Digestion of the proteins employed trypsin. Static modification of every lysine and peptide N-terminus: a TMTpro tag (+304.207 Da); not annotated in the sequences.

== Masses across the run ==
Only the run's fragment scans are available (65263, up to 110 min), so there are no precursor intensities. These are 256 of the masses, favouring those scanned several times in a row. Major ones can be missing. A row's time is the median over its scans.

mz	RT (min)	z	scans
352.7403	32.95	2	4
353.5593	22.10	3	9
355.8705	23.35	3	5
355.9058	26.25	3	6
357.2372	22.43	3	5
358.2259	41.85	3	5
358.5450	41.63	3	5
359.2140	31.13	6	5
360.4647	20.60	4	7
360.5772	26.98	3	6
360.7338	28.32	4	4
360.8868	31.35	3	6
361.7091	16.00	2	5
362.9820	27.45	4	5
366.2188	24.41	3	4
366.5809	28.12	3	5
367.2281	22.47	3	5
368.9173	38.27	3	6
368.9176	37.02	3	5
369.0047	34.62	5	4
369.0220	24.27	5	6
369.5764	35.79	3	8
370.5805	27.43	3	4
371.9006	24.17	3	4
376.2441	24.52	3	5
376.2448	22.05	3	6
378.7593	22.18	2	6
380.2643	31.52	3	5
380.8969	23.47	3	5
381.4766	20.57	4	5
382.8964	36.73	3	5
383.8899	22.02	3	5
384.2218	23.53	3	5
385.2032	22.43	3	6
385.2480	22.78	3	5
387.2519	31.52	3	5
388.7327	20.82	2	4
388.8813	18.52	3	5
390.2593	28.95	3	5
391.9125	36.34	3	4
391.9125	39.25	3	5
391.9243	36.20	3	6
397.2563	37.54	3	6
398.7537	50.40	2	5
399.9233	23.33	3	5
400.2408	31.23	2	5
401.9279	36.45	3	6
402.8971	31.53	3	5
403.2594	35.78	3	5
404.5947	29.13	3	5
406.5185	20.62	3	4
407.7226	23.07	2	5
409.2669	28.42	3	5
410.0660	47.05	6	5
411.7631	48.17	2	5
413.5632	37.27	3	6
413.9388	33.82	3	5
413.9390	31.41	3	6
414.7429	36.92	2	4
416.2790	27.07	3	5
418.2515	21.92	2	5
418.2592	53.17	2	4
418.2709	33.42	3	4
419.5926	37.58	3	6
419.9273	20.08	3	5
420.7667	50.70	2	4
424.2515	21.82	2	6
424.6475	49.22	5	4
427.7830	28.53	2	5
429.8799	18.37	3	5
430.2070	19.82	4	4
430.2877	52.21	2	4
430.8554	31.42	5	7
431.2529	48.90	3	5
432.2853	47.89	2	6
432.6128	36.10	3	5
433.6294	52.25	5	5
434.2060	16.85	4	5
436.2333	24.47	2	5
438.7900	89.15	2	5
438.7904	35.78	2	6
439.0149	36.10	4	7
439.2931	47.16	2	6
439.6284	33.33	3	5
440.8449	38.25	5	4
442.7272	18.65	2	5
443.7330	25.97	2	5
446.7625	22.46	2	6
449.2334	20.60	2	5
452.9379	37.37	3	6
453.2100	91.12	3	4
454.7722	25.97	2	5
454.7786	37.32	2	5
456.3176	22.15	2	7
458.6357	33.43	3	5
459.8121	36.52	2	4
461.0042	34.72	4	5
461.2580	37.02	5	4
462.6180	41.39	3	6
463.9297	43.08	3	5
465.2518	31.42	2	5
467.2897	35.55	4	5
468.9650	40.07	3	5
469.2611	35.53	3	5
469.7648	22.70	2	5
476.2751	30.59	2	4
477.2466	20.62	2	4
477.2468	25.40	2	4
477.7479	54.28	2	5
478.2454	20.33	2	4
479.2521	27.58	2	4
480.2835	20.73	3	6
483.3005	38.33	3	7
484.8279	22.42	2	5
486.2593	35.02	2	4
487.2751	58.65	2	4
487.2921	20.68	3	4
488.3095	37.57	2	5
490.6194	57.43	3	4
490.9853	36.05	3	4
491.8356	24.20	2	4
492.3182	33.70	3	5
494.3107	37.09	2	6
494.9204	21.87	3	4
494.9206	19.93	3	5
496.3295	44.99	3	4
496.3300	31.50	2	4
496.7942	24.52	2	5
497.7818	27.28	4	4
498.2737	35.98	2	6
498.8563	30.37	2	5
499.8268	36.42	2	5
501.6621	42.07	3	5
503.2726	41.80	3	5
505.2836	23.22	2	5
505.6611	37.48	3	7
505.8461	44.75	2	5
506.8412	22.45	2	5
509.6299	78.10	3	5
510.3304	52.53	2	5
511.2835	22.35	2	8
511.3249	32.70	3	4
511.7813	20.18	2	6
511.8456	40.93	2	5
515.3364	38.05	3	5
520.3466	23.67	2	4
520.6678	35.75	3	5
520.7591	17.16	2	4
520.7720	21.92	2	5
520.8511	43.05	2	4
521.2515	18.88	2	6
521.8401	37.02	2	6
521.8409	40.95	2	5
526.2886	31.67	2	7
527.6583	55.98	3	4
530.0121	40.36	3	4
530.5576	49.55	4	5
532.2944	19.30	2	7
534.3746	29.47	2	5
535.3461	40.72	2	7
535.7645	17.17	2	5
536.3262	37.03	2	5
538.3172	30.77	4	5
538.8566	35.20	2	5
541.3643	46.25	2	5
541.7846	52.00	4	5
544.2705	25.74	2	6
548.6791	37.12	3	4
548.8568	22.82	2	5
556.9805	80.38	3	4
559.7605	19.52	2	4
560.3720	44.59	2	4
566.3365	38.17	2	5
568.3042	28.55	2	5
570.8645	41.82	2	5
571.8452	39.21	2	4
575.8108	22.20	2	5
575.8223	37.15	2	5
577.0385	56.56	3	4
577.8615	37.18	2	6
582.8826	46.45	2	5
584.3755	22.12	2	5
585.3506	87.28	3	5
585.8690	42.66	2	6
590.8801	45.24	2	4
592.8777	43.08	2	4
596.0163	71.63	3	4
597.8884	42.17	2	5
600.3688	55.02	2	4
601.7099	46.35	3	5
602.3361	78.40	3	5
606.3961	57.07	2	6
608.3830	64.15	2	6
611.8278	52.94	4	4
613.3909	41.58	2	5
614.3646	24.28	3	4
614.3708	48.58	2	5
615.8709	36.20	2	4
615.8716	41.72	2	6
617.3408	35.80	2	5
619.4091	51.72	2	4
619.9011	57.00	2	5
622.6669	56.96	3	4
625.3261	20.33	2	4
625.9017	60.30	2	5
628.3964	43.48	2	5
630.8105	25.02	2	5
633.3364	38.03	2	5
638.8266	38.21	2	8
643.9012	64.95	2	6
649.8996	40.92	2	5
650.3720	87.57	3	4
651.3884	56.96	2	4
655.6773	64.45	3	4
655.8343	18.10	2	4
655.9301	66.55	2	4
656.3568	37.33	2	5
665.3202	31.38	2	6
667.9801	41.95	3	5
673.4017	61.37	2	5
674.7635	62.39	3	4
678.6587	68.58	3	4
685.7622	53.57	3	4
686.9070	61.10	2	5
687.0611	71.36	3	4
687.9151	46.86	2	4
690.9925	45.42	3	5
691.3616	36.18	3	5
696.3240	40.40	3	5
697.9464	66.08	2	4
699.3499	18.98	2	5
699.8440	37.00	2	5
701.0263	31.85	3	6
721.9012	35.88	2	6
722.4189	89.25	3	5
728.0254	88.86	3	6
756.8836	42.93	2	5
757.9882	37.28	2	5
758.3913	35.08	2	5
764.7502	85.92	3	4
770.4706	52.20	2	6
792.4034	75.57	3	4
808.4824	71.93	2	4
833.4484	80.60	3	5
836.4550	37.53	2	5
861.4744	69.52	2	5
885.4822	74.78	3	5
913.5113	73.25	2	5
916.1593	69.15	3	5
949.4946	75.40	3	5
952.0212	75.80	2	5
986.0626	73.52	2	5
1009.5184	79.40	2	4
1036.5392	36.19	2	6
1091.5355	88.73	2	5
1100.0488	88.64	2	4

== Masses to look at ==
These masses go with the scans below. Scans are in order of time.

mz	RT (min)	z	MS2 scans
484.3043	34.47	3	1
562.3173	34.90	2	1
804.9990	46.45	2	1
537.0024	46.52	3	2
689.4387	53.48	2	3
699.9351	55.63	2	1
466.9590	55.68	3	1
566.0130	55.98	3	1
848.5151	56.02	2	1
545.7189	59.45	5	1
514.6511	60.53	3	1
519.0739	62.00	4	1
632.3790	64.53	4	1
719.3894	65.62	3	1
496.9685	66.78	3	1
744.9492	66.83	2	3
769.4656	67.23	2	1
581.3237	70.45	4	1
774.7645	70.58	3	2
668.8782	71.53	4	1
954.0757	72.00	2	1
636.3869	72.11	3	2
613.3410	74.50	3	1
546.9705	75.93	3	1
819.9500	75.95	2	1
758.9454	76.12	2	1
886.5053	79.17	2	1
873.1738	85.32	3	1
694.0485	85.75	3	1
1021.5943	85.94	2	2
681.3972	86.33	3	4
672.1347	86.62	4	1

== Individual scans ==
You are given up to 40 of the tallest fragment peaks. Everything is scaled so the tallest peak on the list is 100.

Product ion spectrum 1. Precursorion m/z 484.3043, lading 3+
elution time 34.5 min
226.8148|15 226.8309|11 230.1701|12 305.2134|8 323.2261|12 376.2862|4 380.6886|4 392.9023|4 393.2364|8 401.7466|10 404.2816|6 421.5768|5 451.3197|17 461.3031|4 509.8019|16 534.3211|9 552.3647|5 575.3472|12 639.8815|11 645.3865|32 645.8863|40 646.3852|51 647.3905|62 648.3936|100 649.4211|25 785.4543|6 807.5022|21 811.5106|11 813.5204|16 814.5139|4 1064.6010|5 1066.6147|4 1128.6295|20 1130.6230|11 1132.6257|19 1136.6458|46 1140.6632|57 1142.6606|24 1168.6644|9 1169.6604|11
Putative peptide: VGNARPTK
Conf.: 99%
What each peak is:
| m/z | ion |
|---|---|
| 305.2134 | intact tag |
| 376.2862 | a1+ |
| 393.2364 | b5-NH3++ |
| 401.7466 | b5++ |
| 404.2816 | b1+ |
| 451.3197 | y1+ |
| 461.3031 | b2+ |
| 552.3647 | y2+ |
| 575.3472 | b3+ |
| 646.3852 | b4+ |
| 649.4211 | y3+ |
| 785.4543 | b5-NH3+ |

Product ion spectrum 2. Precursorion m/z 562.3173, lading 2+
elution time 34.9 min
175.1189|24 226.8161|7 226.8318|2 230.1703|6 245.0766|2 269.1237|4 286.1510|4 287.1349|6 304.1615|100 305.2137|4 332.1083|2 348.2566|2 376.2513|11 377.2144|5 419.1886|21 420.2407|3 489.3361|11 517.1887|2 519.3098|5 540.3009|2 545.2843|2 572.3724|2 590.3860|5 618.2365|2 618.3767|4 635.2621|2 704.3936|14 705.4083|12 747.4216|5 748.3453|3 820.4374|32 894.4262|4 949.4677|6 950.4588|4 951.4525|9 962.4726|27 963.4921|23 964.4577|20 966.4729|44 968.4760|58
Putative peptide: DVVETTR
Conf.: 90%
What each peak is:
| m/z | ion |
|---|---|
| 175.1189 | y1+ |
| 305.2137 | intact tag |
| 377.2144 | y3+ |
| 420.2407 | b1+ |
| 519.3098 | b2+ |
| 590.3860 | a3+ |
| 618.3767 | b3+ |
| 704.3936 | y6+ |
| 747.4216 | b4+ |
Likely also present: ALTDDER, 2+, precursor 562.30. Ions: y2+ 304.1615, y3+ 419.1886, b2+ 489.3361, y5+ 635.2621, b4+ 705.4083, y6+ 748.3453, b5+ 820.4374

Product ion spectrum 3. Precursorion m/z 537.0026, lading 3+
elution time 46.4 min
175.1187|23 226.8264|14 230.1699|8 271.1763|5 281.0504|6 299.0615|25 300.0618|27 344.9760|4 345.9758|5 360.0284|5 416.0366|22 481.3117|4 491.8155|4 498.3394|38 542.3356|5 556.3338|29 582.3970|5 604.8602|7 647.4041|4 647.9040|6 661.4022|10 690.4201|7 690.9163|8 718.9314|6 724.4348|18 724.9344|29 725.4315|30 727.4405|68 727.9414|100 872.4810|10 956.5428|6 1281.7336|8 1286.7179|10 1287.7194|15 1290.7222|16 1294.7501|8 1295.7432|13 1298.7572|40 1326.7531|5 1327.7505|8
Putative peptide: KSGTEPLIR
Conf.: 99%
What each peak is:
| m/z | ion |
|---|---|
| 175.1187 | y1+ |
| 271.1763 | y2-NH3+ |
| 481.3117 | y4-NH3+ |
| 491.8155 | b4++ |
| 498.3394 | y4+ |
| 556.3338 | b5++ |
| 604.8602 | b6++ |
| 661.4022 | b7++ |
| 872.4810 | y8+ |

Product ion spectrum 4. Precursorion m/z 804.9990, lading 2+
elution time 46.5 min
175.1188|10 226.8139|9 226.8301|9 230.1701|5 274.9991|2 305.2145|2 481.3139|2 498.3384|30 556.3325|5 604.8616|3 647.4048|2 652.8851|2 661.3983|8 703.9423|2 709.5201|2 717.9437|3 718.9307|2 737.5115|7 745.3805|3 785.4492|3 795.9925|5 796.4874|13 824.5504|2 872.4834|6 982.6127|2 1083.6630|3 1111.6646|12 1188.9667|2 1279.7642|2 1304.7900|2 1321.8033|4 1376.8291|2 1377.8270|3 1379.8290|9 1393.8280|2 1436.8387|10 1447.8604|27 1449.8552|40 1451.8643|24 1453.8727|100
The same neutral mass as scan 3, at another charge and at about the same time. Recurring here: scan 3's b5++, b6++, b7++, y1+, y4+ and y8+.
Putative peptide: KSGTEPLIR
Conf.: 99%
What each peak is:
| m/z | ion |
|---|---|
| 175.1188 | y1+ |
| 305.2145 | intact tag |
| 481.3139 | y4-NH3+ |
| 498.3384 | y4+ |
| 556.3325 | b5++ |
| 604.8616 | b6++ |
| 652.8851 | b7-NH3++ |
| 661.3983 | b7++ |
| 709.5201 | a1+ |
| 717.9437 | b8++ |
| 737.5115 | b1+ |
| 785.4492 | y7+ |
| 795.9925 | p-H2O++ |
| 796.4874 | p-NH3++ |
| 824.5504 | b2+ |
| 872.4834 | y8+ |
| 982.6127 | b4+ |
| 1083.6630 | a5+ |
| 1111.6646 | b5+ |
| 1304.7900 | b7-NH3+ |
| 1321.8033 | b7+ |

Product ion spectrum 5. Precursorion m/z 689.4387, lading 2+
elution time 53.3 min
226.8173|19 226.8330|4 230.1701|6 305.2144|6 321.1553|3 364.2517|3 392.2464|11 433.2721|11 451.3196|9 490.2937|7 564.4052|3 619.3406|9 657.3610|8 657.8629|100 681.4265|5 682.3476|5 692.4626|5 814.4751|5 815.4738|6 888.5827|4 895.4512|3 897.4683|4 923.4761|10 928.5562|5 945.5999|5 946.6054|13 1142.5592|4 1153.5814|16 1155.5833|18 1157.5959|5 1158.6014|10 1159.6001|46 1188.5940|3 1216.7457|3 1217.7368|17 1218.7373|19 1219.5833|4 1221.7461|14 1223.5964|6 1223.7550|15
Putative peptide: QGPVQLK
Conf.: 90%
What each peak is:
| m/z | ion |
|---|---|
| 305.2144 | intact tag |
| 433.2721 | b1+ |
| 451.3196 | y1+ |
| 490.2937 | b2+ |
| 564.4052 | y2+ |
| 692.4626 | y3+ |
| 814.4751 | b5+ |
| 888.5827 | y5+ |
| 945.5999 | y6+ |

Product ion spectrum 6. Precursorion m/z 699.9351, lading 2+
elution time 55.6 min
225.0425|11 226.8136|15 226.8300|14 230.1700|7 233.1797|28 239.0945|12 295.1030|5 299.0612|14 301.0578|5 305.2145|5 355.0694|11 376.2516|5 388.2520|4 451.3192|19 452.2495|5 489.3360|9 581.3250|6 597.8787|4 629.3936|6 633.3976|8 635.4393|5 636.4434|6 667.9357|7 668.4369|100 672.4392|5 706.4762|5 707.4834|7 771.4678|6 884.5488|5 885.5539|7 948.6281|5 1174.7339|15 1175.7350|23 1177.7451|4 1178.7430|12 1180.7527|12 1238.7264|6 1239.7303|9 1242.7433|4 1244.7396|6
Putative peptide: M(ox)LQAAIK
Conf.: 90%
What each peak is:
| m/z | ion |
|---|---|
| 305.2145 | intact tag |
| 451.3192 | y1+ |
| 452.2495 | b1+ |
| 629.3936 | b3-CH4SO+ |
| 635.4393 | y3+ |
| 667.9357 | p-CH4SO++ |
| 706.4762 | y4+ |
| 771.4678 | b5-CH4SO+ |
| 884.5488 | b6-CH4SO+ |

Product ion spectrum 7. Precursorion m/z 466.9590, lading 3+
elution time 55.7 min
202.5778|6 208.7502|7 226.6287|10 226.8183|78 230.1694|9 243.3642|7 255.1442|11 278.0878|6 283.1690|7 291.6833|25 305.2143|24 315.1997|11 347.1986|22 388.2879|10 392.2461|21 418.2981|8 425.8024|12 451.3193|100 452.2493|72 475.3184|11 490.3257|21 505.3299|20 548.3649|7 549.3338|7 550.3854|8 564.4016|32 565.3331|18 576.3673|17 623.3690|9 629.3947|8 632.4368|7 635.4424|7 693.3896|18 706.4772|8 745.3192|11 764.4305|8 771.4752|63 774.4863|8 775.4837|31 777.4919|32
Same neutral mass as scan 6, in a different charge state and at about the same time. Shared peaks include scan 6's b1+, y1+, y3+ and y4+.
Putative peptide: M(ox)LQAAIK
Conf.: 99%
What each peak is:
| m/z | ion |
|---|---|
| 305.2143 | intact tag |
| 451.3193 | y1+ |
| 452.2493 | b1+ |
| 564.4016 | y2+ |
| 565.3331 | b2+ |
| 629.3947 | b3-CH4SO+ |
| 635.4424 | y3+ |
| 693.3896 | b3+ |
| 706.4772 | y4+ |
| 764.4305 | b4+ |

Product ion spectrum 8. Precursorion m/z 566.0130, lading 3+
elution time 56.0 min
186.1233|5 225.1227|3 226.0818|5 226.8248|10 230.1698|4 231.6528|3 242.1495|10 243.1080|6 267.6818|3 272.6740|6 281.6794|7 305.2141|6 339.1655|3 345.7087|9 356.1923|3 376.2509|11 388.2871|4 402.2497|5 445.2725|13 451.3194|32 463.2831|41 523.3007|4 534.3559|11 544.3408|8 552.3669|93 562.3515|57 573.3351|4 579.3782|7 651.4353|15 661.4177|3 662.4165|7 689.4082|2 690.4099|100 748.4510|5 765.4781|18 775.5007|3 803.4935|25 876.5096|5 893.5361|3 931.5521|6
Putative peptide: ASVQLQNVTK
Conf.: 99%
What each peak is:
| m/z | ion |
|---|---|
| 242.1495 | QL internal |
| 243.1080 | QN internal |
| 267.6818 | y2-H2O++ |
| 305.2141 | intact tag |
| 356.1923 | LQN internal |
| 376.2509 | b1+ |
| 445.2725 | b2-H2O+ |
| 451.3194 | y1+ |
| 463.2831 | b2+ |
| 534.3559 | a3+ |
| 544.3408 | b3-H2O+ |
| 552.3669 | y2+ |
| 562.3515 | b3+ |
| 651.4353 | y3+ |
| 662.4165 | a4+ |
| 690.4099 | b4+ |
| 748.4510 | y4-NH3+ |
| 765.4781 | y4+ |
| 775.5007 | a5+ |
| 803.4935 | b5+ |
| 876.5096 | y5-NH3+ |
| 893.5361 | y5+ |
| 931.5521 | b6+ |

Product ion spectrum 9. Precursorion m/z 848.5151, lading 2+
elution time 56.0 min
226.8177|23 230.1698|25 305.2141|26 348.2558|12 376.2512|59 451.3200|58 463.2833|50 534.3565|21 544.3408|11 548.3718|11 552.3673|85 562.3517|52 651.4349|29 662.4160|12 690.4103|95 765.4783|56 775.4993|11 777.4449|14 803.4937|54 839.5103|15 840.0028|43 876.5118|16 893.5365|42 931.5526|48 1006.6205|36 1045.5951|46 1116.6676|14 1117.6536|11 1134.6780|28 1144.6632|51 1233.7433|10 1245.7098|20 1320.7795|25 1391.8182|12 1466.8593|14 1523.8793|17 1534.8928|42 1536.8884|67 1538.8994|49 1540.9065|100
The same neutral mass as scan 8, in a different charge state and at about the same time. The peaks in common include that scan's b4+, b5+, b6+, y1+, y2+, y3+, y4+ and y5+.
Putative peptide: ASVQLQNVTK
Conf.: 99%
What each peak is:
| m/z | ion |
|---|---|
| 305.2141 | intact tag |
| 348.2558 | a1+ |
| 376.2512 | b1+ |
| 451.3200 | y1+ |
| 463.2833 | b2+ |
| 534.3565 | a3+ |
| 544.3408 | b3-H2O+ |
| 552.3673 | y2+ |
| 562.3517 | b3+ |
| 651.4349 | y3+ |
| 662.4160 | a4+ |
| 690.4103 | b4+ |
| 765.4783 | y4+ |
| 775.4993 | a5+ |
| 803.4937 | b5+ |
| 839.5103 | p-H2O++ |
| 840.0028 | p-NH3++ |
| 876.5118 | y5-NH3+ |
| 893.5365 | y5+ |
| 931.5526 | b6+ |
| 1006.6205 | y6+ |
| 1045.5951 | b7+ |
| 1116.6676 | y7-H2O+ |
| 1117.6536 | y7-NH3+ |
| 1134.6780 | y7+ |
| 1144.6632 | b8+ |
| 1233.7433 | y8+ |
| 1245.7098 | b9+ |
| 1320.7795 | y9+ |

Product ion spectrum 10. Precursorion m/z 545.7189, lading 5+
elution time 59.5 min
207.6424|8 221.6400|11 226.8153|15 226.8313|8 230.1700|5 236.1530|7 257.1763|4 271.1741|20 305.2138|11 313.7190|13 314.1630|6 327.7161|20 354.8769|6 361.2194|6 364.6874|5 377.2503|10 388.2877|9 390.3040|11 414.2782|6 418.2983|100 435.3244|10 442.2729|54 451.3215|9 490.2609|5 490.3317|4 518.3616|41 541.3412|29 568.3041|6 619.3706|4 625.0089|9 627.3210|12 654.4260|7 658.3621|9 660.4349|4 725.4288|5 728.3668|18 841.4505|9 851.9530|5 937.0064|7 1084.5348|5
Putative peptide: HVIVVGLGKENEITHESVR
Conf.: 99%
What each peak is:
| m/z | ion |
|---|---|
| 221.6400 | b1++ |
| 271.1741 | b2++ |
| 305.2138 | intact tag |
| 314.1630 | y5++ |
| 327.7161 | b3++ |
| 361.2194 | y3+ |
| 364.6874 | y6++ |
| 377.2503 | b4++ |
| 414.2782 | a1+ |
| 442.2729 | b1+ |
| 490.2609 | y4+ |
| 490.3317 | GK internal |
| 541.3412 | b2+ |
| 568.3041 | y12+++ |
| 619.3706 | GKE internal |
| 625.0089 | y14+++ |
| 627.3210 | y5+ |
| 654.4260 | b3+ |
| 660.4349 | GLGK internal |
| 728.3668 | y6+ |
| 841.4505 | y7+ |
| 851.9530 | y12++ |
| 937.0064 | y14++ |
| 1084.5348 | y9+ |

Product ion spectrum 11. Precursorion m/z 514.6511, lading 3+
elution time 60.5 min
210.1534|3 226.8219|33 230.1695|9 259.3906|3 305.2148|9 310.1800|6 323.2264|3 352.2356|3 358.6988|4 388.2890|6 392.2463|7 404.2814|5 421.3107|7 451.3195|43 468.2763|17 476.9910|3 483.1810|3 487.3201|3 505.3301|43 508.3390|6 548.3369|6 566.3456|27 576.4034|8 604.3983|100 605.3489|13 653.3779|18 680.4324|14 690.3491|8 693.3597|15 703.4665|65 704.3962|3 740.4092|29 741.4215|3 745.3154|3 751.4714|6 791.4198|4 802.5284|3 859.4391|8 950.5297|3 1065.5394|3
Putative peptide: SLVVVSSDK
Conf.: 99%
What each peak is:
| m/z | ion |
|---|---|
| 305.2148 | intact tag |
| 392.2463 | b1+ |
| 451.3195 | y1+ |
| 487.3201 | b2-H2O+ |
| 505.3301 | b2+ |
| 548.3369 | y2-H2O+ |
| 566.3456 | y2+ |
| 576.4034 | a3+ |
| 604.3983 | b3+ |
| 653.3779 | y3+ |
| 703.4665 | b4+ |
| 740.4092 | y4+ |
| 802.5284 | b5+ |

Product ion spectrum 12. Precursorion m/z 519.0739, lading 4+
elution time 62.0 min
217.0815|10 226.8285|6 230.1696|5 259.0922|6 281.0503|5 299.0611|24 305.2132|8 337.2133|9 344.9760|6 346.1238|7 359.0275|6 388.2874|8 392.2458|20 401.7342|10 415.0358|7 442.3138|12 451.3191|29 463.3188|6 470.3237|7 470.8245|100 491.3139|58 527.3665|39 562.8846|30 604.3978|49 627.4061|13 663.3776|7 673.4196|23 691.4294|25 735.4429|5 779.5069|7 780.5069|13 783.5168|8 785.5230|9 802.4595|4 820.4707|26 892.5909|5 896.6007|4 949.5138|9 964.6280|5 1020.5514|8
Putative peptide: SVLSEEALGKK
Conf.: 99%
What each peak is:
| m/z | ion |
|---|---|
| 217.0815 | SE internal |
| 259.0922 | EE internal |
| 305.2132 | intact tag |
| 346.1238 | SEE internal |
| 392.2458 | b1+ |
| 442.3138 | y2++ |
| 451.3191 | y1+ |
| 463.3188 | a2+ |
| 470.8245 | y3++ |
| 491.3139 | b2+ |
| 527.3665 | y4++ |
| 562.8846 | y5++ |
| 604.3978 | b3+ |
| 627.4061 | y6++ |
| 673.4196 | b4-H2O+ |
| 691.4294 | b4+ |
| 735.4429 | y8++ |
| 802.4595 | b5-H2O+ |
| 820.4707 | b5+ |
| 949.5138 | b6+ |
| 1020.5514 | b7+ |

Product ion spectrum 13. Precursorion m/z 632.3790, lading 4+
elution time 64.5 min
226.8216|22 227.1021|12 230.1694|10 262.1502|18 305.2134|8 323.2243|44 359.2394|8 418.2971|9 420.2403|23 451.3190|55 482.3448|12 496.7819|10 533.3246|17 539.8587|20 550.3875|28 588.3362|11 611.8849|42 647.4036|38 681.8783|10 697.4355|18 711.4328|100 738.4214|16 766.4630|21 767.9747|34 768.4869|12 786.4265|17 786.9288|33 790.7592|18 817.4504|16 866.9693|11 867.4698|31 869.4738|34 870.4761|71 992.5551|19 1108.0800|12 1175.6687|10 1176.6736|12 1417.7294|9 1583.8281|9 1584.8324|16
Putative peptide: LIKDSGAQLPESEVK
Conf.: 99%
What each peak is:
| m/z | ion |
|---|---|
| 227.1021 | PE internal |
| 305.2134 | intact tag |
| 418.2971 | b1+ |
| 451.3190 | y1+ |
| 482.3448 | b3++ |
| 496.7819 | y6++ |
| 539.8587 | b4++ |
| 550.3875 | y2+ |
| 611.8849 | b6++ |
| 647.4036 | b7++ |
| 711.4328 | b8++ |
| 766.4630 | y4+ |
| 767.9747 | b9++ |
| 992.5551 | y6+ |

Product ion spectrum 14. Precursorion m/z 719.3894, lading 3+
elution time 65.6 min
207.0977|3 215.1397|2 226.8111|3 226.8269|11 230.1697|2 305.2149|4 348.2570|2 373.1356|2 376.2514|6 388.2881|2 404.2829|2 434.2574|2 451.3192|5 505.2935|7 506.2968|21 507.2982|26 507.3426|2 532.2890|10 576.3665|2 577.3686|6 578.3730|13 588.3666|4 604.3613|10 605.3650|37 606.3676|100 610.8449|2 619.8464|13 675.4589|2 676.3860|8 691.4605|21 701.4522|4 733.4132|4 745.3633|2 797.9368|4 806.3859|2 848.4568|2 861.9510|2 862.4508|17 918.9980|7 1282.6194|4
Putative peptide: EQEDKLNEELLTS
Conf.: 99%
What each peak is:
| m/z | ion |
|---|---|
| 207.0977 | y2+ |
| 305.2149 | intact tag |
| 434.2574 | b1+ |
| 532.2890 | y11+++ |
| 610.8449 | b5-H2O++ |
| 619.8464 | b5++ |
| 676.3860 | b6++ |
| 733.4132 | b7++ |
| 797.9368 | b8++ |
| 806.3859 | b4+ |
| 861.9510 | y12++ |
| 862.4508 | b9++ |
| 918.9980 | b10++ |

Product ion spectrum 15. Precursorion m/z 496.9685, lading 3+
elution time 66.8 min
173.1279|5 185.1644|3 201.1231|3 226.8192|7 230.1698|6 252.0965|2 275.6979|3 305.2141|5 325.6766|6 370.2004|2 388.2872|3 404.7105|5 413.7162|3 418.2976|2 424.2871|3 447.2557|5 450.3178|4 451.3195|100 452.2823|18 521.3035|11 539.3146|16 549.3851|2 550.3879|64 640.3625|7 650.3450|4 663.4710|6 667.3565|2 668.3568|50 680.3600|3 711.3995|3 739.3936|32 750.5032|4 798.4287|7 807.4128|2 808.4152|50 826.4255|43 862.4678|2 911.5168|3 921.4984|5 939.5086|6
Putative peptide: FSEASLVK
Conf.: 99%
What each peak is:
| m/z | ion |
|---|---|
| 173.1279 | SL-CO internal |
| 201.1231 | SL internal |
| 275.6979 | y2++ |
| 305.2141 | intact tag |
| 424.2871 | a1+ |
| 451.3195 | y1+ |
| 452.2823 | b1+ |
| 521.3035 | b2-H2O+ |
| 539.3146 | b2+ |
| 550.3879 | y2+ |
| 640.3625 | a3+ |
| 650.3450 | b3-H2O+ |
| 663.4710 | y3+ |
| 668.3568 | b3+ |
| 711.3995 | a4+ |
| 739.3936 | b4+ |
| 750.5032 | y4+ |
| 798.4287 | a5+ |
| 808.4152 | b5-H2O+ |
| 826.4255 | b5+ |
| 911.5168 | a6+ |
| 921.4984 | b6-H2O+ |
| 939.5086 | b6+ |

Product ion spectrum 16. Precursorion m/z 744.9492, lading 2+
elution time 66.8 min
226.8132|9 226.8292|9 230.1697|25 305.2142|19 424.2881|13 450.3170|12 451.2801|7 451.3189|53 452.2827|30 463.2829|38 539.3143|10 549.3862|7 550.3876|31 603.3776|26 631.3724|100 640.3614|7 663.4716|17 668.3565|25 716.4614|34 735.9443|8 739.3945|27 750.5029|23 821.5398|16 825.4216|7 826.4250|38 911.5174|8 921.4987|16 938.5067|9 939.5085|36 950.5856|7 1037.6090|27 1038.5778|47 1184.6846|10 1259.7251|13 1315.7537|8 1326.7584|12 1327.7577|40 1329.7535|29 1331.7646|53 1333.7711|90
Same neutral mass as scan 15, in a different charge state and at about the same time. Recurring here: scan 15's b3+, b4+, b5+, b6+, y1+, y2+, y3+ and y4+.
Putative peptide: FSEASLVK
Conf.: 99%
What each peak is:
| m/z | ion |
|---|---|
| 305.2142 | intact tag |
| 424.2881 | a1+ |
| 451.3189 | y1+ |
| 452.2827 | b1+ |
| 539.3143 | b2+ |
| 550.3876 | y2+ |
| 640.3614 | a3+ |
| 663.4716 | y3+ |
| 668.3565 | b3+ |
| 735.9443 | p-H2O++ |
| 739.3945 | b4+ |
| 750.5029 | y4+ |
| 821.5398 | y5+ |
| 826.4250 | b5+ |
| 911.5174 | a6+ |
| 921.4987 | b6-H2O+ |
| 939.5085 | b6+ |
| 950.5856 | y6+ |
| 1037.6090 | y7+ |
| 1038.5778 | b7+ |

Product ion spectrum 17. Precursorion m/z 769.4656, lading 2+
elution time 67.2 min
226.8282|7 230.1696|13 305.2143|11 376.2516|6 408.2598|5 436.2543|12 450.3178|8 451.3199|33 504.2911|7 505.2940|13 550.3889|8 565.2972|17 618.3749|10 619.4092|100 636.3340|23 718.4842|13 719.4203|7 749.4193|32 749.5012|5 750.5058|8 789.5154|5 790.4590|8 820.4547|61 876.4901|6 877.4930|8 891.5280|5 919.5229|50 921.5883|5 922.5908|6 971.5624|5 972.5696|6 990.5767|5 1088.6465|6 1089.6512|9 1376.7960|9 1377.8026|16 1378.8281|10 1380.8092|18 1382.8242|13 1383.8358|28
Putative peptide: MEALAVPAK
Conf.: 99%
What each peak is:
| m/z | ion |
|---|---|
| 305.2143 | intact tag |
| 408.2598 | a1+ |
| 436.2543 | b1+ |
| 451.3199 | y1+ |
| 565.2972 | b2+ |
| 619.4092 | y3+ |
| 636.3340 | b3+ |
| 718.4842 | y4+ |
| 749.4193 | b4+ |
| 789.5154 | y5+ |
| 820.4547 | b5+ |
| 891.5280 | a6+ |
| 919.5229 | b6+ |

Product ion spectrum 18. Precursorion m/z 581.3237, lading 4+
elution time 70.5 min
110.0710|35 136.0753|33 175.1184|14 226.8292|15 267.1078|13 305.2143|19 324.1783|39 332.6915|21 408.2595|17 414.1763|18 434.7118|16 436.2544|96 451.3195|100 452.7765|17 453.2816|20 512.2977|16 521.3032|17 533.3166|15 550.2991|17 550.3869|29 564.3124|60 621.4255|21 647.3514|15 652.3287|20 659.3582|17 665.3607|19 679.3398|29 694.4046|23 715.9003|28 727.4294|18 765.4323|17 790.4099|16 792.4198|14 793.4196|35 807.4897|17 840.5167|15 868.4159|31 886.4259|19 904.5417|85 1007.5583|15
Putative peptide: MQTQVLFEHPLNEK
Conf.: 99%
What each peak is:
| m/z | ion |
|---|---|
| 110.0710 | imm. H |
| 267.1078 | EH internal |
| 305.2143 | intact tag |
| 408.2595 | a1+ |
| 414.1763 | FEH internal |
| 436.2544 | b1+ |
| 451.3195 | y1+ |
| 452.7765 | y5++ |
| 512.2977 | y6-H2O++ |
| 521.3032 | y6++ |
| 564.3124 | b2+ |
| 647.3514 | b3-H2O+ |
| 659.3582 | y8++ |
| 665.3607 | b3+ |
| 694.4046 | y3+ |
| 715.9003 | y9++ |
| 765.4323 | y10++ |
| 793.4196 | b4+ |
| 807.4897 | y4+ |
| 904.5417 | y5+ |

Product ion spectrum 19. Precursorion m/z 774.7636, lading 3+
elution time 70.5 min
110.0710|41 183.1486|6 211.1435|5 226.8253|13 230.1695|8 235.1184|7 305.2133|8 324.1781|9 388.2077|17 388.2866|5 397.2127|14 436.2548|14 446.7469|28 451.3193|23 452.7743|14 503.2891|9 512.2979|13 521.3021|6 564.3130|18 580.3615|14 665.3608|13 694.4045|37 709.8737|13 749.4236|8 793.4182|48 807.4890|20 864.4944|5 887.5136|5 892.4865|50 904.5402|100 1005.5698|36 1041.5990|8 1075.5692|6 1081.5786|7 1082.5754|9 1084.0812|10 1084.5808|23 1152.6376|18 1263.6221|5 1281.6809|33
The same neutral mass as scan 18, at another charge and at about the same time. Shared peaks include scan 18's b3+, b4+, y1+, y3+, y4+, y5+, y5++ and y6++.
Putative peptide: MQTQVLFEHPLNEK
Conf.: 99%
What each peak is:
| m/z | ion |
|---|---|
| 110.0710 | imm. H |
| 183.1486 | PL-CO internal |
| 211.1435 | PL internal |
| 235.1184 | HP internal |
| 305.2133 | intact tag |
| 436.2548 | b1+ |
| 451.3193 | y1+ |
| 452.7743 | y5++ |
| 512.2979 | y6-H2O++ |
| 521.3021 | y6++ |
| 564.3130 | b2+ |
| 580.3615 | y2+ |
| 665.3608 | b3+ |
| 694.4045 | y3+ |
| 709.8737 | b9++ |
| 793.4182 | b4+ |
| 807.4890 | y4+ |
| 864.4944 | a5+ |
| 887.5136 | y5-NH3+ |
| 892.4865 | b5+ |
| 904.5402 | y5+ |
| 1005.5698 | b6+ |
| 1041.5990 | y6+ |
| 1152.6376 | b7+ |
| 1281.6809 | b8+ |

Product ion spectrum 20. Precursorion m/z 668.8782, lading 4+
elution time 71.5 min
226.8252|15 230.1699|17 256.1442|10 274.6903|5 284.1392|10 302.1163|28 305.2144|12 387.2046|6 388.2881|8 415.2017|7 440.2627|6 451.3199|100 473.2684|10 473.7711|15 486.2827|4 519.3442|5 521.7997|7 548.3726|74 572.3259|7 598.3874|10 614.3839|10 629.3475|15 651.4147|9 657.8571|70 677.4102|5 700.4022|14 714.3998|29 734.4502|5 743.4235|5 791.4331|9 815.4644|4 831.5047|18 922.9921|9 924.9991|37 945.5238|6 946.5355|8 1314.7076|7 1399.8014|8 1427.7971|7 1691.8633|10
Putative peptide: RAEAAPAATGGGIPGM(ox)LPWPK
Conf.: 99%
What each peak is:
| m/z | ion |
|---|---|
| 256.1442 | PW-CO internal |
| 274.6903 | y2++ |
| 284.1392 | PW internal |
| 302.1163 | PGM(ox) internal |
| 305.2144 | intact tag |
| 415.2017 | IPGM(ox) internal |
| 451.3199 | y1+ |
| 486.2827 | b7++ |
| 521.7997 | b8++ |
| 548.3726 | y2+ |
| 572.3259 | b9++ |
| 629.3475 | b11++ |
| 657.8571 | b12++ |
| 714.3998 | b13++ |
| 734.4502 | y3+ |
| 791.4331 | b15++ |
| 831.5047 | y4+ |
| 1314.7076 | b12+ |
| 1399.8014 | a13+ |
| 1427.7971 | b13+ |

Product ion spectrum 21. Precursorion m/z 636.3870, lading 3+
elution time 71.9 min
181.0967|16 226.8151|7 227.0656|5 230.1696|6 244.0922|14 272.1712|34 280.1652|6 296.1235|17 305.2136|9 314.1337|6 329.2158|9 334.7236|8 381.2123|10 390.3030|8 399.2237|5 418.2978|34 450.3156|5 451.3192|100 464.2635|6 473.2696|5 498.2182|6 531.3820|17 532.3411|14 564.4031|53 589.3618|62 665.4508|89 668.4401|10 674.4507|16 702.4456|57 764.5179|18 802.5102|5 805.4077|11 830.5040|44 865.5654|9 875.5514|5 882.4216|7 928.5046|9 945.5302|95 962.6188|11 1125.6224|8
Putative peptide: INGLQDPTVTLK
Conf.: 99%
What each peak is:
| m/z | ion |
|---|---|
| 244.0922 | QD internal |
| 296.1235 | DPT-H2O internal |
| 305.2136 | intact tag |
| 314.1337 | DPT internal |
| 390.3030 | a1+ |
| 399.2237 | PTVT internal |
| 418.2978 | b1+ |
| 451.3192 | y1+ |
| 532.3411 | b2+ |
| 564.4031 | y2+ |
| 589.3618 | b3+ |
| 665.4508 | y3+ |
| 674.4507 | a4+ |
| 702.4456 | b4+ |
| 764.5179 | y4+ |
| 802.5102 | a5+ |
| 830.5040 | b5+ |
| 865.5654 | y5+ |
| 928.5046 | b6-NH3+ |
| 945.5302 | b6+ |
| 962.6188 | y6+ |
| 1125.6224 | b8-H2O+ |

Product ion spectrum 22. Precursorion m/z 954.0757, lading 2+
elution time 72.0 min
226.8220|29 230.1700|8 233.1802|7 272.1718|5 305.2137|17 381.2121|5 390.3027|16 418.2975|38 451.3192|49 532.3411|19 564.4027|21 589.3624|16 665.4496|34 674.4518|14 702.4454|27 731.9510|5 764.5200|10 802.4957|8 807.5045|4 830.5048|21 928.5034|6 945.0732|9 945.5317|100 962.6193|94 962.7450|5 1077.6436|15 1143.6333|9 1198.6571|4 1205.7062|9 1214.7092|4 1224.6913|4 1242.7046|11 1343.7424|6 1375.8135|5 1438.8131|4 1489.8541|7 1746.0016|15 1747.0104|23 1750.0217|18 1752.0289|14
The same neutral mass as scan 21, in a different charge state and at about the same time. Shared peaks include scan 21's b4+, b5+, b6+, y1+, y2+, y3+, y4+ and y6+.
Putative peptide: INGLQDPTVTLK
Conf.: 99%
What each peak is:
| m/z | ion |
|---|---|
| 305.2137 | intact tag |
| 390.3027 | a1+ |
| 418.2975 | b1+ |
| 451.3192 | y1+ |
| 532.3411 | b2+ |
| 564.4027 | y2+ |
| 589.3624 | b3+ |
| 665.4496 | y3+ |
| 674.4518 | a4+ |
| 702.4454 | b4+ |
| 764.5200 | y4+ |
| 830.5048 | b5+ |
| 928.5034 | b6-NH3+ |
| 945.0732 | p-H2O++ |
| 945.5317 | b6+ |
| 962.6193 | y6+ |
| 1077.6436 | y7+ |
| 1143.6333 | b8+ |
| 1205.7062 | y8+ |
| 1214.7092 | a9+ |
| 1224.6913 | b9-H2O+ |
| 1242.7046 | b9+ |
| 1343.7424 | b10+ |
| 1375.8135 | y10+ |
| 1438.8131 | b11-H2O+ |
| 1489.8541 | y11+ |

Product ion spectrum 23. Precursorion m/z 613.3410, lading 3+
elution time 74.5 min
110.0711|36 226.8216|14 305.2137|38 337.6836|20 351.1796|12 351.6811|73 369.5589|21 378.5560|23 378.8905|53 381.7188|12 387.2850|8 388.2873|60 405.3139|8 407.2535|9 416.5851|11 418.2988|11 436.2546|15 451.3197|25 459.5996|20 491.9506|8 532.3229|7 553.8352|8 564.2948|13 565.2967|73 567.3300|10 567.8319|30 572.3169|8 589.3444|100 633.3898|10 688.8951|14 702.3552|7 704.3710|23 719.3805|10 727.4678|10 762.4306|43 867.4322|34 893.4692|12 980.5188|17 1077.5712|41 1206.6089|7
Putative peptide: ISQEMM(ox)ALYK
Conf.: 85%
What each peak is:
| m/z | ion |
|---|---|
| 305.2137 | intact tag |
| 418.2988 | b1+ |
| 451.3197 | y1+ |
| 633.3898 | b3+ |
| 727.4678 | y3+ |
| 762.4306 | b4+ |
| 893.4692 | b5+ |
| 1206.6089 | b8-H2O+ |
Likely also present: MEHKIEPLYDGPLFR, 4+, precursor 614.09. Ions: y4+ 532.3229, b2+ 565.2967, y5+ 589.3444, b3+ 702.3552, y6+ 704.3710, y7+ 867.4322, y8+ 980.5188, y9+ 1077.5712

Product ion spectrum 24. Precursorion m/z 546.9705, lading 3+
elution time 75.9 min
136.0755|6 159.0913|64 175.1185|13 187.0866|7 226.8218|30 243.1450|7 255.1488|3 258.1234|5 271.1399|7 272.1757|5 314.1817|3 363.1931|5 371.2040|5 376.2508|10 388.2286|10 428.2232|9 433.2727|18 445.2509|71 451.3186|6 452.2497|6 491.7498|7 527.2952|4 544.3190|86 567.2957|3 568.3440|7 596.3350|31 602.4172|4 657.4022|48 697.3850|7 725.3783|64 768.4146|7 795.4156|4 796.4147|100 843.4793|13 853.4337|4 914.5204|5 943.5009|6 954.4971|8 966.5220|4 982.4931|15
Putative peptide: AGYEAWLVGGGVR
Conf.: 99%
What each peak is:
| m/z | ion |
|---|---|
| 136.0755 | imm. Y |
| 159.0913 | imm. W |
| 175.1185 | y1+ |
| 258.1234 | AW internal |
| 271.1399 | VGGG internal |
| 314.1817 | y3-NH3+ |
| 371.2040 | y4-NH3+ |
| 376.2508 | b1+ |
| 388.2286 | y4+ |
| 428.2232 | y5-NH3+ |
| 433.2727 | b2+ |
| 445.2509 | y5+ |
| 527.2952 | y6-NH3+ |
| 544.3190 | y6+ |
| 568.3440 | a3+ |
| 596.3350 | b3+ |
| 657.4022 | y7+ |
| 697.3850 | a4+ |
| 725.3783 | b4+ |
| 768.4146 | a5+ |
| 796.4147 | b5+ |
| 843.4793 | y8+ |
| 914.5204 | y9+ |
| 954.4971 | a6+ |
| 982.4931 | b6+ |

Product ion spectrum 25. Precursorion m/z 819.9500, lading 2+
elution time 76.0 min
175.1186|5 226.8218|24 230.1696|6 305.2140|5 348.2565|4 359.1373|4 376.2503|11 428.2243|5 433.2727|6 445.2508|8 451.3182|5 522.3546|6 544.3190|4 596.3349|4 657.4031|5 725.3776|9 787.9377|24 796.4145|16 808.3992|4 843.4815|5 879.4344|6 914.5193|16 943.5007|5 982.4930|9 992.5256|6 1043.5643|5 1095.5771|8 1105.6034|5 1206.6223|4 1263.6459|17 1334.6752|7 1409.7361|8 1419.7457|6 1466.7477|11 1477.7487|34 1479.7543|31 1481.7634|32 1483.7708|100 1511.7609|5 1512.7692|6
Same neutral mass as scan 24, at another charge and at about the same time. The peaks in common include scan 24's b5+, b6+, y1+, y5+, y6+, y7+, y8+ and y9+.
Putative peptide: AGYEAWLVGGGVR
Conf.: 99%
What each peak is:
| m/z | ion |
|---|---|
| 175.1186 | y1+ |
| 305.2140 | intact tag |
| 348.2565 | a1+ |
| 376.2503 | b1+ |
| 428.2243 | y5-NH3+ |
| 433.2727 | b2+ |
| 445.2508 | y5+ |
| 544.3190 | y6+ |
| 596.3349 | b3+ |
| 657.4031 | y7+ |
| 725.3776 | b4+ |
| 796.4145 | b5+ |
| 843.4815 | y8+ |
| 914.5193 | y9+ |
| 982.4930 | b6+ |
| 1043.5643 | y10+ |
| 1095.5771 | b7+ |
| 1206.6223 | y11+ |
| 1263.6459 | y12+ |
Likely also present: GESTEALLPNM(ox)VATSLAK, 3+, precursor 819.46. Ions: y1+ 451.3182, y2+ 522.3546, b5+ 808.3992, b6+ 879.4344, b7+ 992.5256, b8+ 1105.6034

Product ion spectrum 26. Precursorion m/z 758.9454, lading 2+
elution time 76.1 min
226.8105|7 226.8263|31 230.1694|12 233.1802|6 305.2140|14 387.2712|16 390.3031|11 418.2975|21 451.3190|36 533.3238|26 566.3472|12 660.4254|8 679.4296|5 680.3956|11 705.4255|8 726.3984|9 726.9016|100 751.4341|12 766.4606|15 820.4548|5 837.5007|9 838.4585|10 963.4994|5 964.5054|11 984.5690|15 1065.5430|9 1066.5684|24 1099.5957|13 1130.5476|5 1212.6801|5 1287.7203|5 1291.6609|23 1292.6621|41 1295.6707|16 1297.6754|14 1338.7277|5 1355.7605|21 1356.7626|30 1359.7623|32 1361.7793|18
Putative peptide: IDFASLDK
Conf.: 99%
What each peak is:
| m/z | ion |
|---|---|
| 305.2140 | intact tag |
| 390.3031 | a1+ |
| 418.2975 | b1+ |
| 451.3190 | y1+ |
| 533.3238 | b2+ |
| 566.3472 | y2+ |
| 679.4296 | y3+ |
| 680.3956 | b3+ |
| 751.4341 | b4+ |
| 766.4606 | y4+ |
| 820.4548 | b5-H2O+ |
| 837.5007 | y5+ |
| 838.4585 | b5+ |
| 984.5690 | y6+ |
| 1066.5684 | b7+ |
| 1099.5957 | y7+ |

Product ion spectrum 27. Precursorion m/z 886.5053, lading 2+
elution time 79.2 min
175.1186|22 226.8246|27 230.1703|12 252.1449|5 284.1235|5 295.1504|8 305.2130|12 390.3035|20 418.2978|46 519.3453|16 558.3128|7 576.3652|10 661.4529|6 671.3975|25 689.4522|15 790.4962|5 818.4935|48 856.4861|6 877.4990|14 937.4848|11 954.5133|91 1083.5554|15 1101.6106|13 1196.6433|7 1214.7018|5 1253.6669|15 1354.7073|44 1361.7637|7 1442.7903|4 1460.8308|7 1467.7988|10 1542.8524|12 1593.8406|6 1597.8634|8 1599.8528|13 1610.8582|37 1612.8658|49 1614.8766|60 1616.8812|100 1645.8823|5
Putative peptide: LTGLEPGELFVHR
Conf.: 99%
What each peak is:
| m/z | ion |
|---|---|
| 175.1186 | y1+ |
| 284.1235 | EPG internal |
| 295.1504 | y2-NH3+ |
| 305.2130 | intact tag |
| 390.3035 | a1+ |
| 418.2978 | b1+ |
| 519.3453 | b2+ |
| 558.3128 | y4+ |
| 576.3652 | b3+ |
| 661.4529 | a4+ |
| 671.3975 | y5+ |
| 689.4522 | b4+ |
| 790.4962 | a5+ |
| 818.4935 | b5+ |
| 877.4990 | p-H2O++ |
| 937.4848 | y8-NH3+ |
| 954.5133 | y8+ |
| 1083.5554 | y9+ |
| 1101.6106 | b8+ |
| 1196.6433 | y10+ |
| 1214.7018 | b9+ |
| 1253.6669 | y11+ |
| 1354.7073 | y12+ |
| 1361.7637 | b10+ |
| 1460.8308 | b11+ |

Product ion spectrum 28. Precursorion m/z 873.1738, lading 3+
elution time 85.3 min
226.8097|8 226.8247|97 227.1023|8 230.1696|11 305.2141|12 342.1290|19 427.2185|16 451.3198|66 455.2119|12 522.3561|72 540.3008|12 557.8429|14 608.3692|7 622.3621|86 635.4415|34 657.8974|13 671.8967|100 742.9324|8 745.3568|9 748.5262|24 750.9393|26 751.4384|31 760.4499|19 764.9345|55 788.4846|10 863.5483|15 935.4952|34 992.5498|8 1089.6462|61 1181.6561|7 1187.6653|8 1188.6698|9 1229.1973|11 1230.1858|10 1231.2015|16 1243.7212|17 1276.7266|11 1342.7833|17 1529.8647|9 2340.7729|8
Putative peptide: FKTEEVWPEDLLAK
Conf.: 99%
What each peak is:
| m/z | ion |
|---|---|
| 227.1023 | PE internal |
| 305.2141 | intact tag |
| 342.1290 | PED internal |
| 451.3198 | y1+ |
| 455.2119 | PEDL internal |
| 522.3561 | y2+ |
| 557.8429 | b4++ |
| 622.3621 | b5++ |
| 635.4415 | y3+ |
| 671.8967 | b6++ |
| 748.5262 | y4+ |
| 764.9345 | b7++ |
| 863.5483 | y5+ |
| 935.4952 | b10++ |
| 1089.6462 | y7+ |
| 1243.7212 | b5+ |
| 1342.7833 | b6+ |

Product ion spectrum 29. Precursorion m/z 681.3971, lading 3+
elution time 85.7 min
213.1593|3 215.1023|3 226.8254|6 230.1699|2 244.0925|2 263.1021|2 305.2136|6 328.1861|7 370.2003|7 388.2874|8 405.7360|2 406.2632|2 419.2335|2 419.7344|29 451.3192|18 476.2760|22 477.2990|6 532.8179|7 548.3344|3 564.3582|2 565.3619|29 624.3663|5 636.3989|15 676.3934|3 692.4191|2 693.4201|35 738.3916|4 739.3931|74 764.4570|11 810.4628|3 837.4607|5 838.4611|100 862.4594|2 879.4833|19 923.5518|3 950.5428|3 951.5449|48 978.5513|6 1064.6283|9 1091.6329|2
Putative peptide: TAFDVILVDAGANK
Conf.: 99%
What each peak is:
| m/z | ion |
|---|---|
| 213.1593 | VI internal |
| 215.1023 | DV internal |
| 244.0925 | DAG internal |
| 263.1021 | FD internal |
| 305.2136 | intact tag |
| 328.1861 | DVI internal |
| 406.2632 | b1+ |
| 451.3192 | y1+ |
| 477.2990 | b2+ |
| 548.3344 | y2-NH3+ |
| 565.3619 | y2+ |
| 624.3663 | b3+ |
| 636.3989 | y3+ |
| 676.3934 | y4-NH3+ |
| 693.4201 | y4+ |
| 739.3931 | b4+ |
| 764.4570 | y5+ |
| 810.4628 | a5+ |
| 838.4611 | b5+ |
| 862.4594 | y6-NH3+ |
| 879.4833 | y6+ |
| 923.5518 | a6+ |
| 951.5449 | b6+ |
| 978.5513 | y7+ |
| 1064.6283 | b7+ |
| 1091.6329 | y8+ |

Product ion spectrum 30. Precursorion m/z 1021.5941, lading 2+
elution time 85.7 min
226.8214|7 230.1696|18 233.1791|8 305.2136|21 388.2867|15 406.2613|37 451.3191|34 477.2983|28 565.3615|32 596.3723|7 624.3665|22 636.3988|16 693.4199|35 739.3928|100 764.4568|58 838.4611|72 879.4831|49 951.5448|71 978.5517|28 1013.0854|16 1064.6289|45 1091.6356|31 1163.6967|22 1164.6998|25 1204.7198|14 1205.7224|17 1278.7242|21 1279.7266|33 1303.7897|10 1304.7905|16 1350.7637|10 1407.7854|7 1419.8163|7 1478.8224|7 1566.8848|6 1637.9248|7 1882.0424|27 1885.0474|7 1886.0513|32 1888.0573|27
Same neutral mass as scan 29, at another charge and at about the same time. Recurring here: scan 29's y1+, y2+, y3+, y4+, y5+, y6+, y7+ and y8+.
Putative peptide: TAFDVILVDAGANK
Conf.: 99%
What each peak is:
| m/z | ion |
|---|---|
| 305.2136 | intact tag |
| 406.2613 | b1+ |
| 451.3191 | y1+ |
| 477.2983 | b2+ |
| 565.3615 | y2+ |
| 596.3723 | a3+ |
| 624.3665 | b3+ |
| 636.3988 | y3+ |
| 693.4199 | y4+ |
| 739.3928 | b4+ |
| 764.4568 | y5+ |
| 838.4611 | b5+ |
| 879.4831 | y6+ |
| 951.5448 | b6+ |
| 978.5517 | y7+ |
| 1013.0854 | p-NH3++ |
| 1064.6289 | b7+ |
| 1091.6356 | y8+ |
| 1163.6967 | b8+ |
| 1164.6998 | b8+ iso1 |
| 1204.7198 | y9+ |
| 1205.7224 | y9+ iso1 |
| 1278.7242 | b9+ |
| 1279.7266 | b9+ iso1 |
| 1303.7897 | y10+ |
| 1304.7905 | y10+ iso1 |

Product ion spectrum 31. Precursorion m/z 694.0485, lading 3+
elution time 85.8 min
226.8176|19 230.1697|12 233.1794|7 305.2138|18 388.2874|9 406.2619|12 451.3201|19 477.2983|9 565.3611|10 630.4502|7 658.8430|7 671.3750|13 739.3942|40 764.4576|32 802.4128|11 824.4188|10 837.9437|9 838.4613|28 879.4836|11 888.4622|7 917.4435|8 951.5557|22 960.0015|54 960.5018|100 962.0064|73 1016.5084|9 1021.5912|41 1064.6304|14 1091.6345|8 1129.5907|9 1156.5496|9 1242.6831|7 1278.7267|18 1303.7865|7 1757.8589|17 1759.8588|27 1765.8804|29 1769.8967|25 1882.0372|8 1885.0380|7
Compared with scan 30, this peptide measures about 37.95 Da heavier. The peaks in common include that scan's b2+, b4+, b5+, b6+, b7+, y1+, y2+ and y5+. Shifted by that mass: that scan's y6+ to 917.4435, y7+ to 1016.5084, y8+ to 1129.5907, y9+ to 1242.6831.
Putative peptide: TAFDVILVDAGANK and a potassium ion in place of a proton (+37.956 Da), position not fixed by the fragments
Conf.: 90%
What each peak is:
| m/z | ion |
|---|---|
| 305.2138 | intact tag |
| 406.2619 | b1+ |
| 451.3201 | y1+ |
| 477.2983 | b2+ |
| 565.3611 | y2+ |
| 671.3750 | y10++ |
| 739.3942 | b4+ |
| 764.4576 | y5+ |
| 837.9437 | y13++ |
| 838.4613 | b5+ |
| 917.4435 | y6+ |
| 951.5557 | b6+ |
| 1016.5084 | y7+ |
| 1064.6304 | b7+ |
| 1129.5907 | y8+ |
| 1242.6831 | y9+ |

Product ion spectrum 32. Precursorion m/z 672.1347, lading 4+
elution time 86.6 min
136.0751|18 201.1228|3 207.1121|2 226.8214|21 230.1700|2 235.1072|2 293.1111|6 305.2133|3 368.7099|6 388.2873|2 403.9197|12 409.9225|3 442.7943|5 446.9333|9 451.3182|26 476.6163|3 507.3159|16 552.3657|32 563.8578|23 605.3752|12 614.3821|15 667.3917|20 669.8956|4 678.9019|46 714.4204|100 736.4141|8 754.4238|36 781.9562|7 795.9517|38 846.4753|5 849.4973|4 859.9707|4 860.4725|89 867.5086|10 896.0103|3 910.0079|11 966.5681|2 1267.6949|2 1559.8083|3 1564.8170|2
Putative peptide: FKEITEAYEVLSDTK
Conf.: 99%
What each peak is:
| m/z | ion |
|---|---|
| 136.0751 | imm. Y |
| 201.1228 | LS internal |
| 207.1121 | AY-CO internal |
| 235.1072 | AY internal |
| 293.1111 | YE internal |
| 305.2133 | intact tag |
| 368.7099 | y4-H2O++ |
| 442.7943 | b2++ |
| 451.3182 | y1+ |
| 507.3159 | b3++ |
| 552.3657 | y2+ |
| 563.8578 | b4++ |
| 605.3752 | b5-H2O++ |
| 614.3821 | b5++ |
| 667.3917 | y3+ |
| 669.8956 | b6-H2O++ |
| 678.9019 | b6++ |
| 714.4204 | b7++ |
| 736.4141 | y4-H2O+ |
| 754.4238 | y4+ |
| 795.9517 | b8++ |
| 849.4973 | y5-H2O+ |
| 860.4725 | b9++ |
| 867.5086 | y5+ |
| 910.0079 | b10++ |
| 966.5681 | y6+ |
| 1559.8083 | y11+ |

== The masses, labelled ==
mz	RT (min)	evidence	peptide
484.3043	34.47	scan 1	VGNARPTK
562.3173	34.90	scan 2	DVVETTR
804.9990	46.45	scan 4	KSGTEPLIR
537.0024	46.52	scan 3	KSGTEPLIR
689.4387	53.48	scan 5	QGPVQLK
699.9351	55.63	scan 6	M(ox)LQAAIK
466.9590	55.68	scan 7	M(ox)LQAAIK
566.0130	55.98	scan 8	ASVQLQNVTK
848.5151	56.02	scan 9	ASVQLQNVTK
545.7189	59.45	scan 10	HVIVVGLGKENEITHESVR
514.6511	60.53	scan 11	SLVVVSSDK
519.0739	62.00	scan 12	SVLSEEALGKK
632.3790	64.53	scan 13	LIKDSGAQLPESEVK
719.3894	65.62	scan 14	EQEDKLNEELLTS
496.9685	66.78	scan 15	FSEASLVK
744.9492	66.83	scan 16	FSEASLVK
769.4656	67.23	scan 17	MEALAVPAK
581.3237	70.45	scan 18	MQTQVLFEHPLNEK
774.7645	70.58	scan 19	MQTQVLFEHPLNEK
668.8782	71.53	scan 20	RAEAAPAATGGGIPGM(ox)LPWPK
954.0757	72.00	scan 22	INGLQDPTVTLK
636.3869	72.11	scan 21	INGLQDPTVTLK
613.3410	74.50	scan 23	ISQEMM(ox)ALYK
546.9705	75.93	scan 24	AGYEAWLVGGGVR
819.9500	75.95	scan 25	AGYEAWLVGGGVR
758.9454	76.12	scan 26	IDFASLDK
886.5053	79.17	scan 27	LTGLEPGELFVHR
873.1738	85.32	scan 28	FKTEEVWPEDLLAK
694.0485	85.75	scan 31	TAFDVILVDAGANK with a potassium ion in place of a proton (+37.956 Da); the site is not settled
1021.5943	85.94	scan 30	TAFDVILVDAGANK
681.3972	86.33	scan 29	TAFDVILVDAGANK
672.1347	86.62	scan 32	FKEITEAYEVLSDTK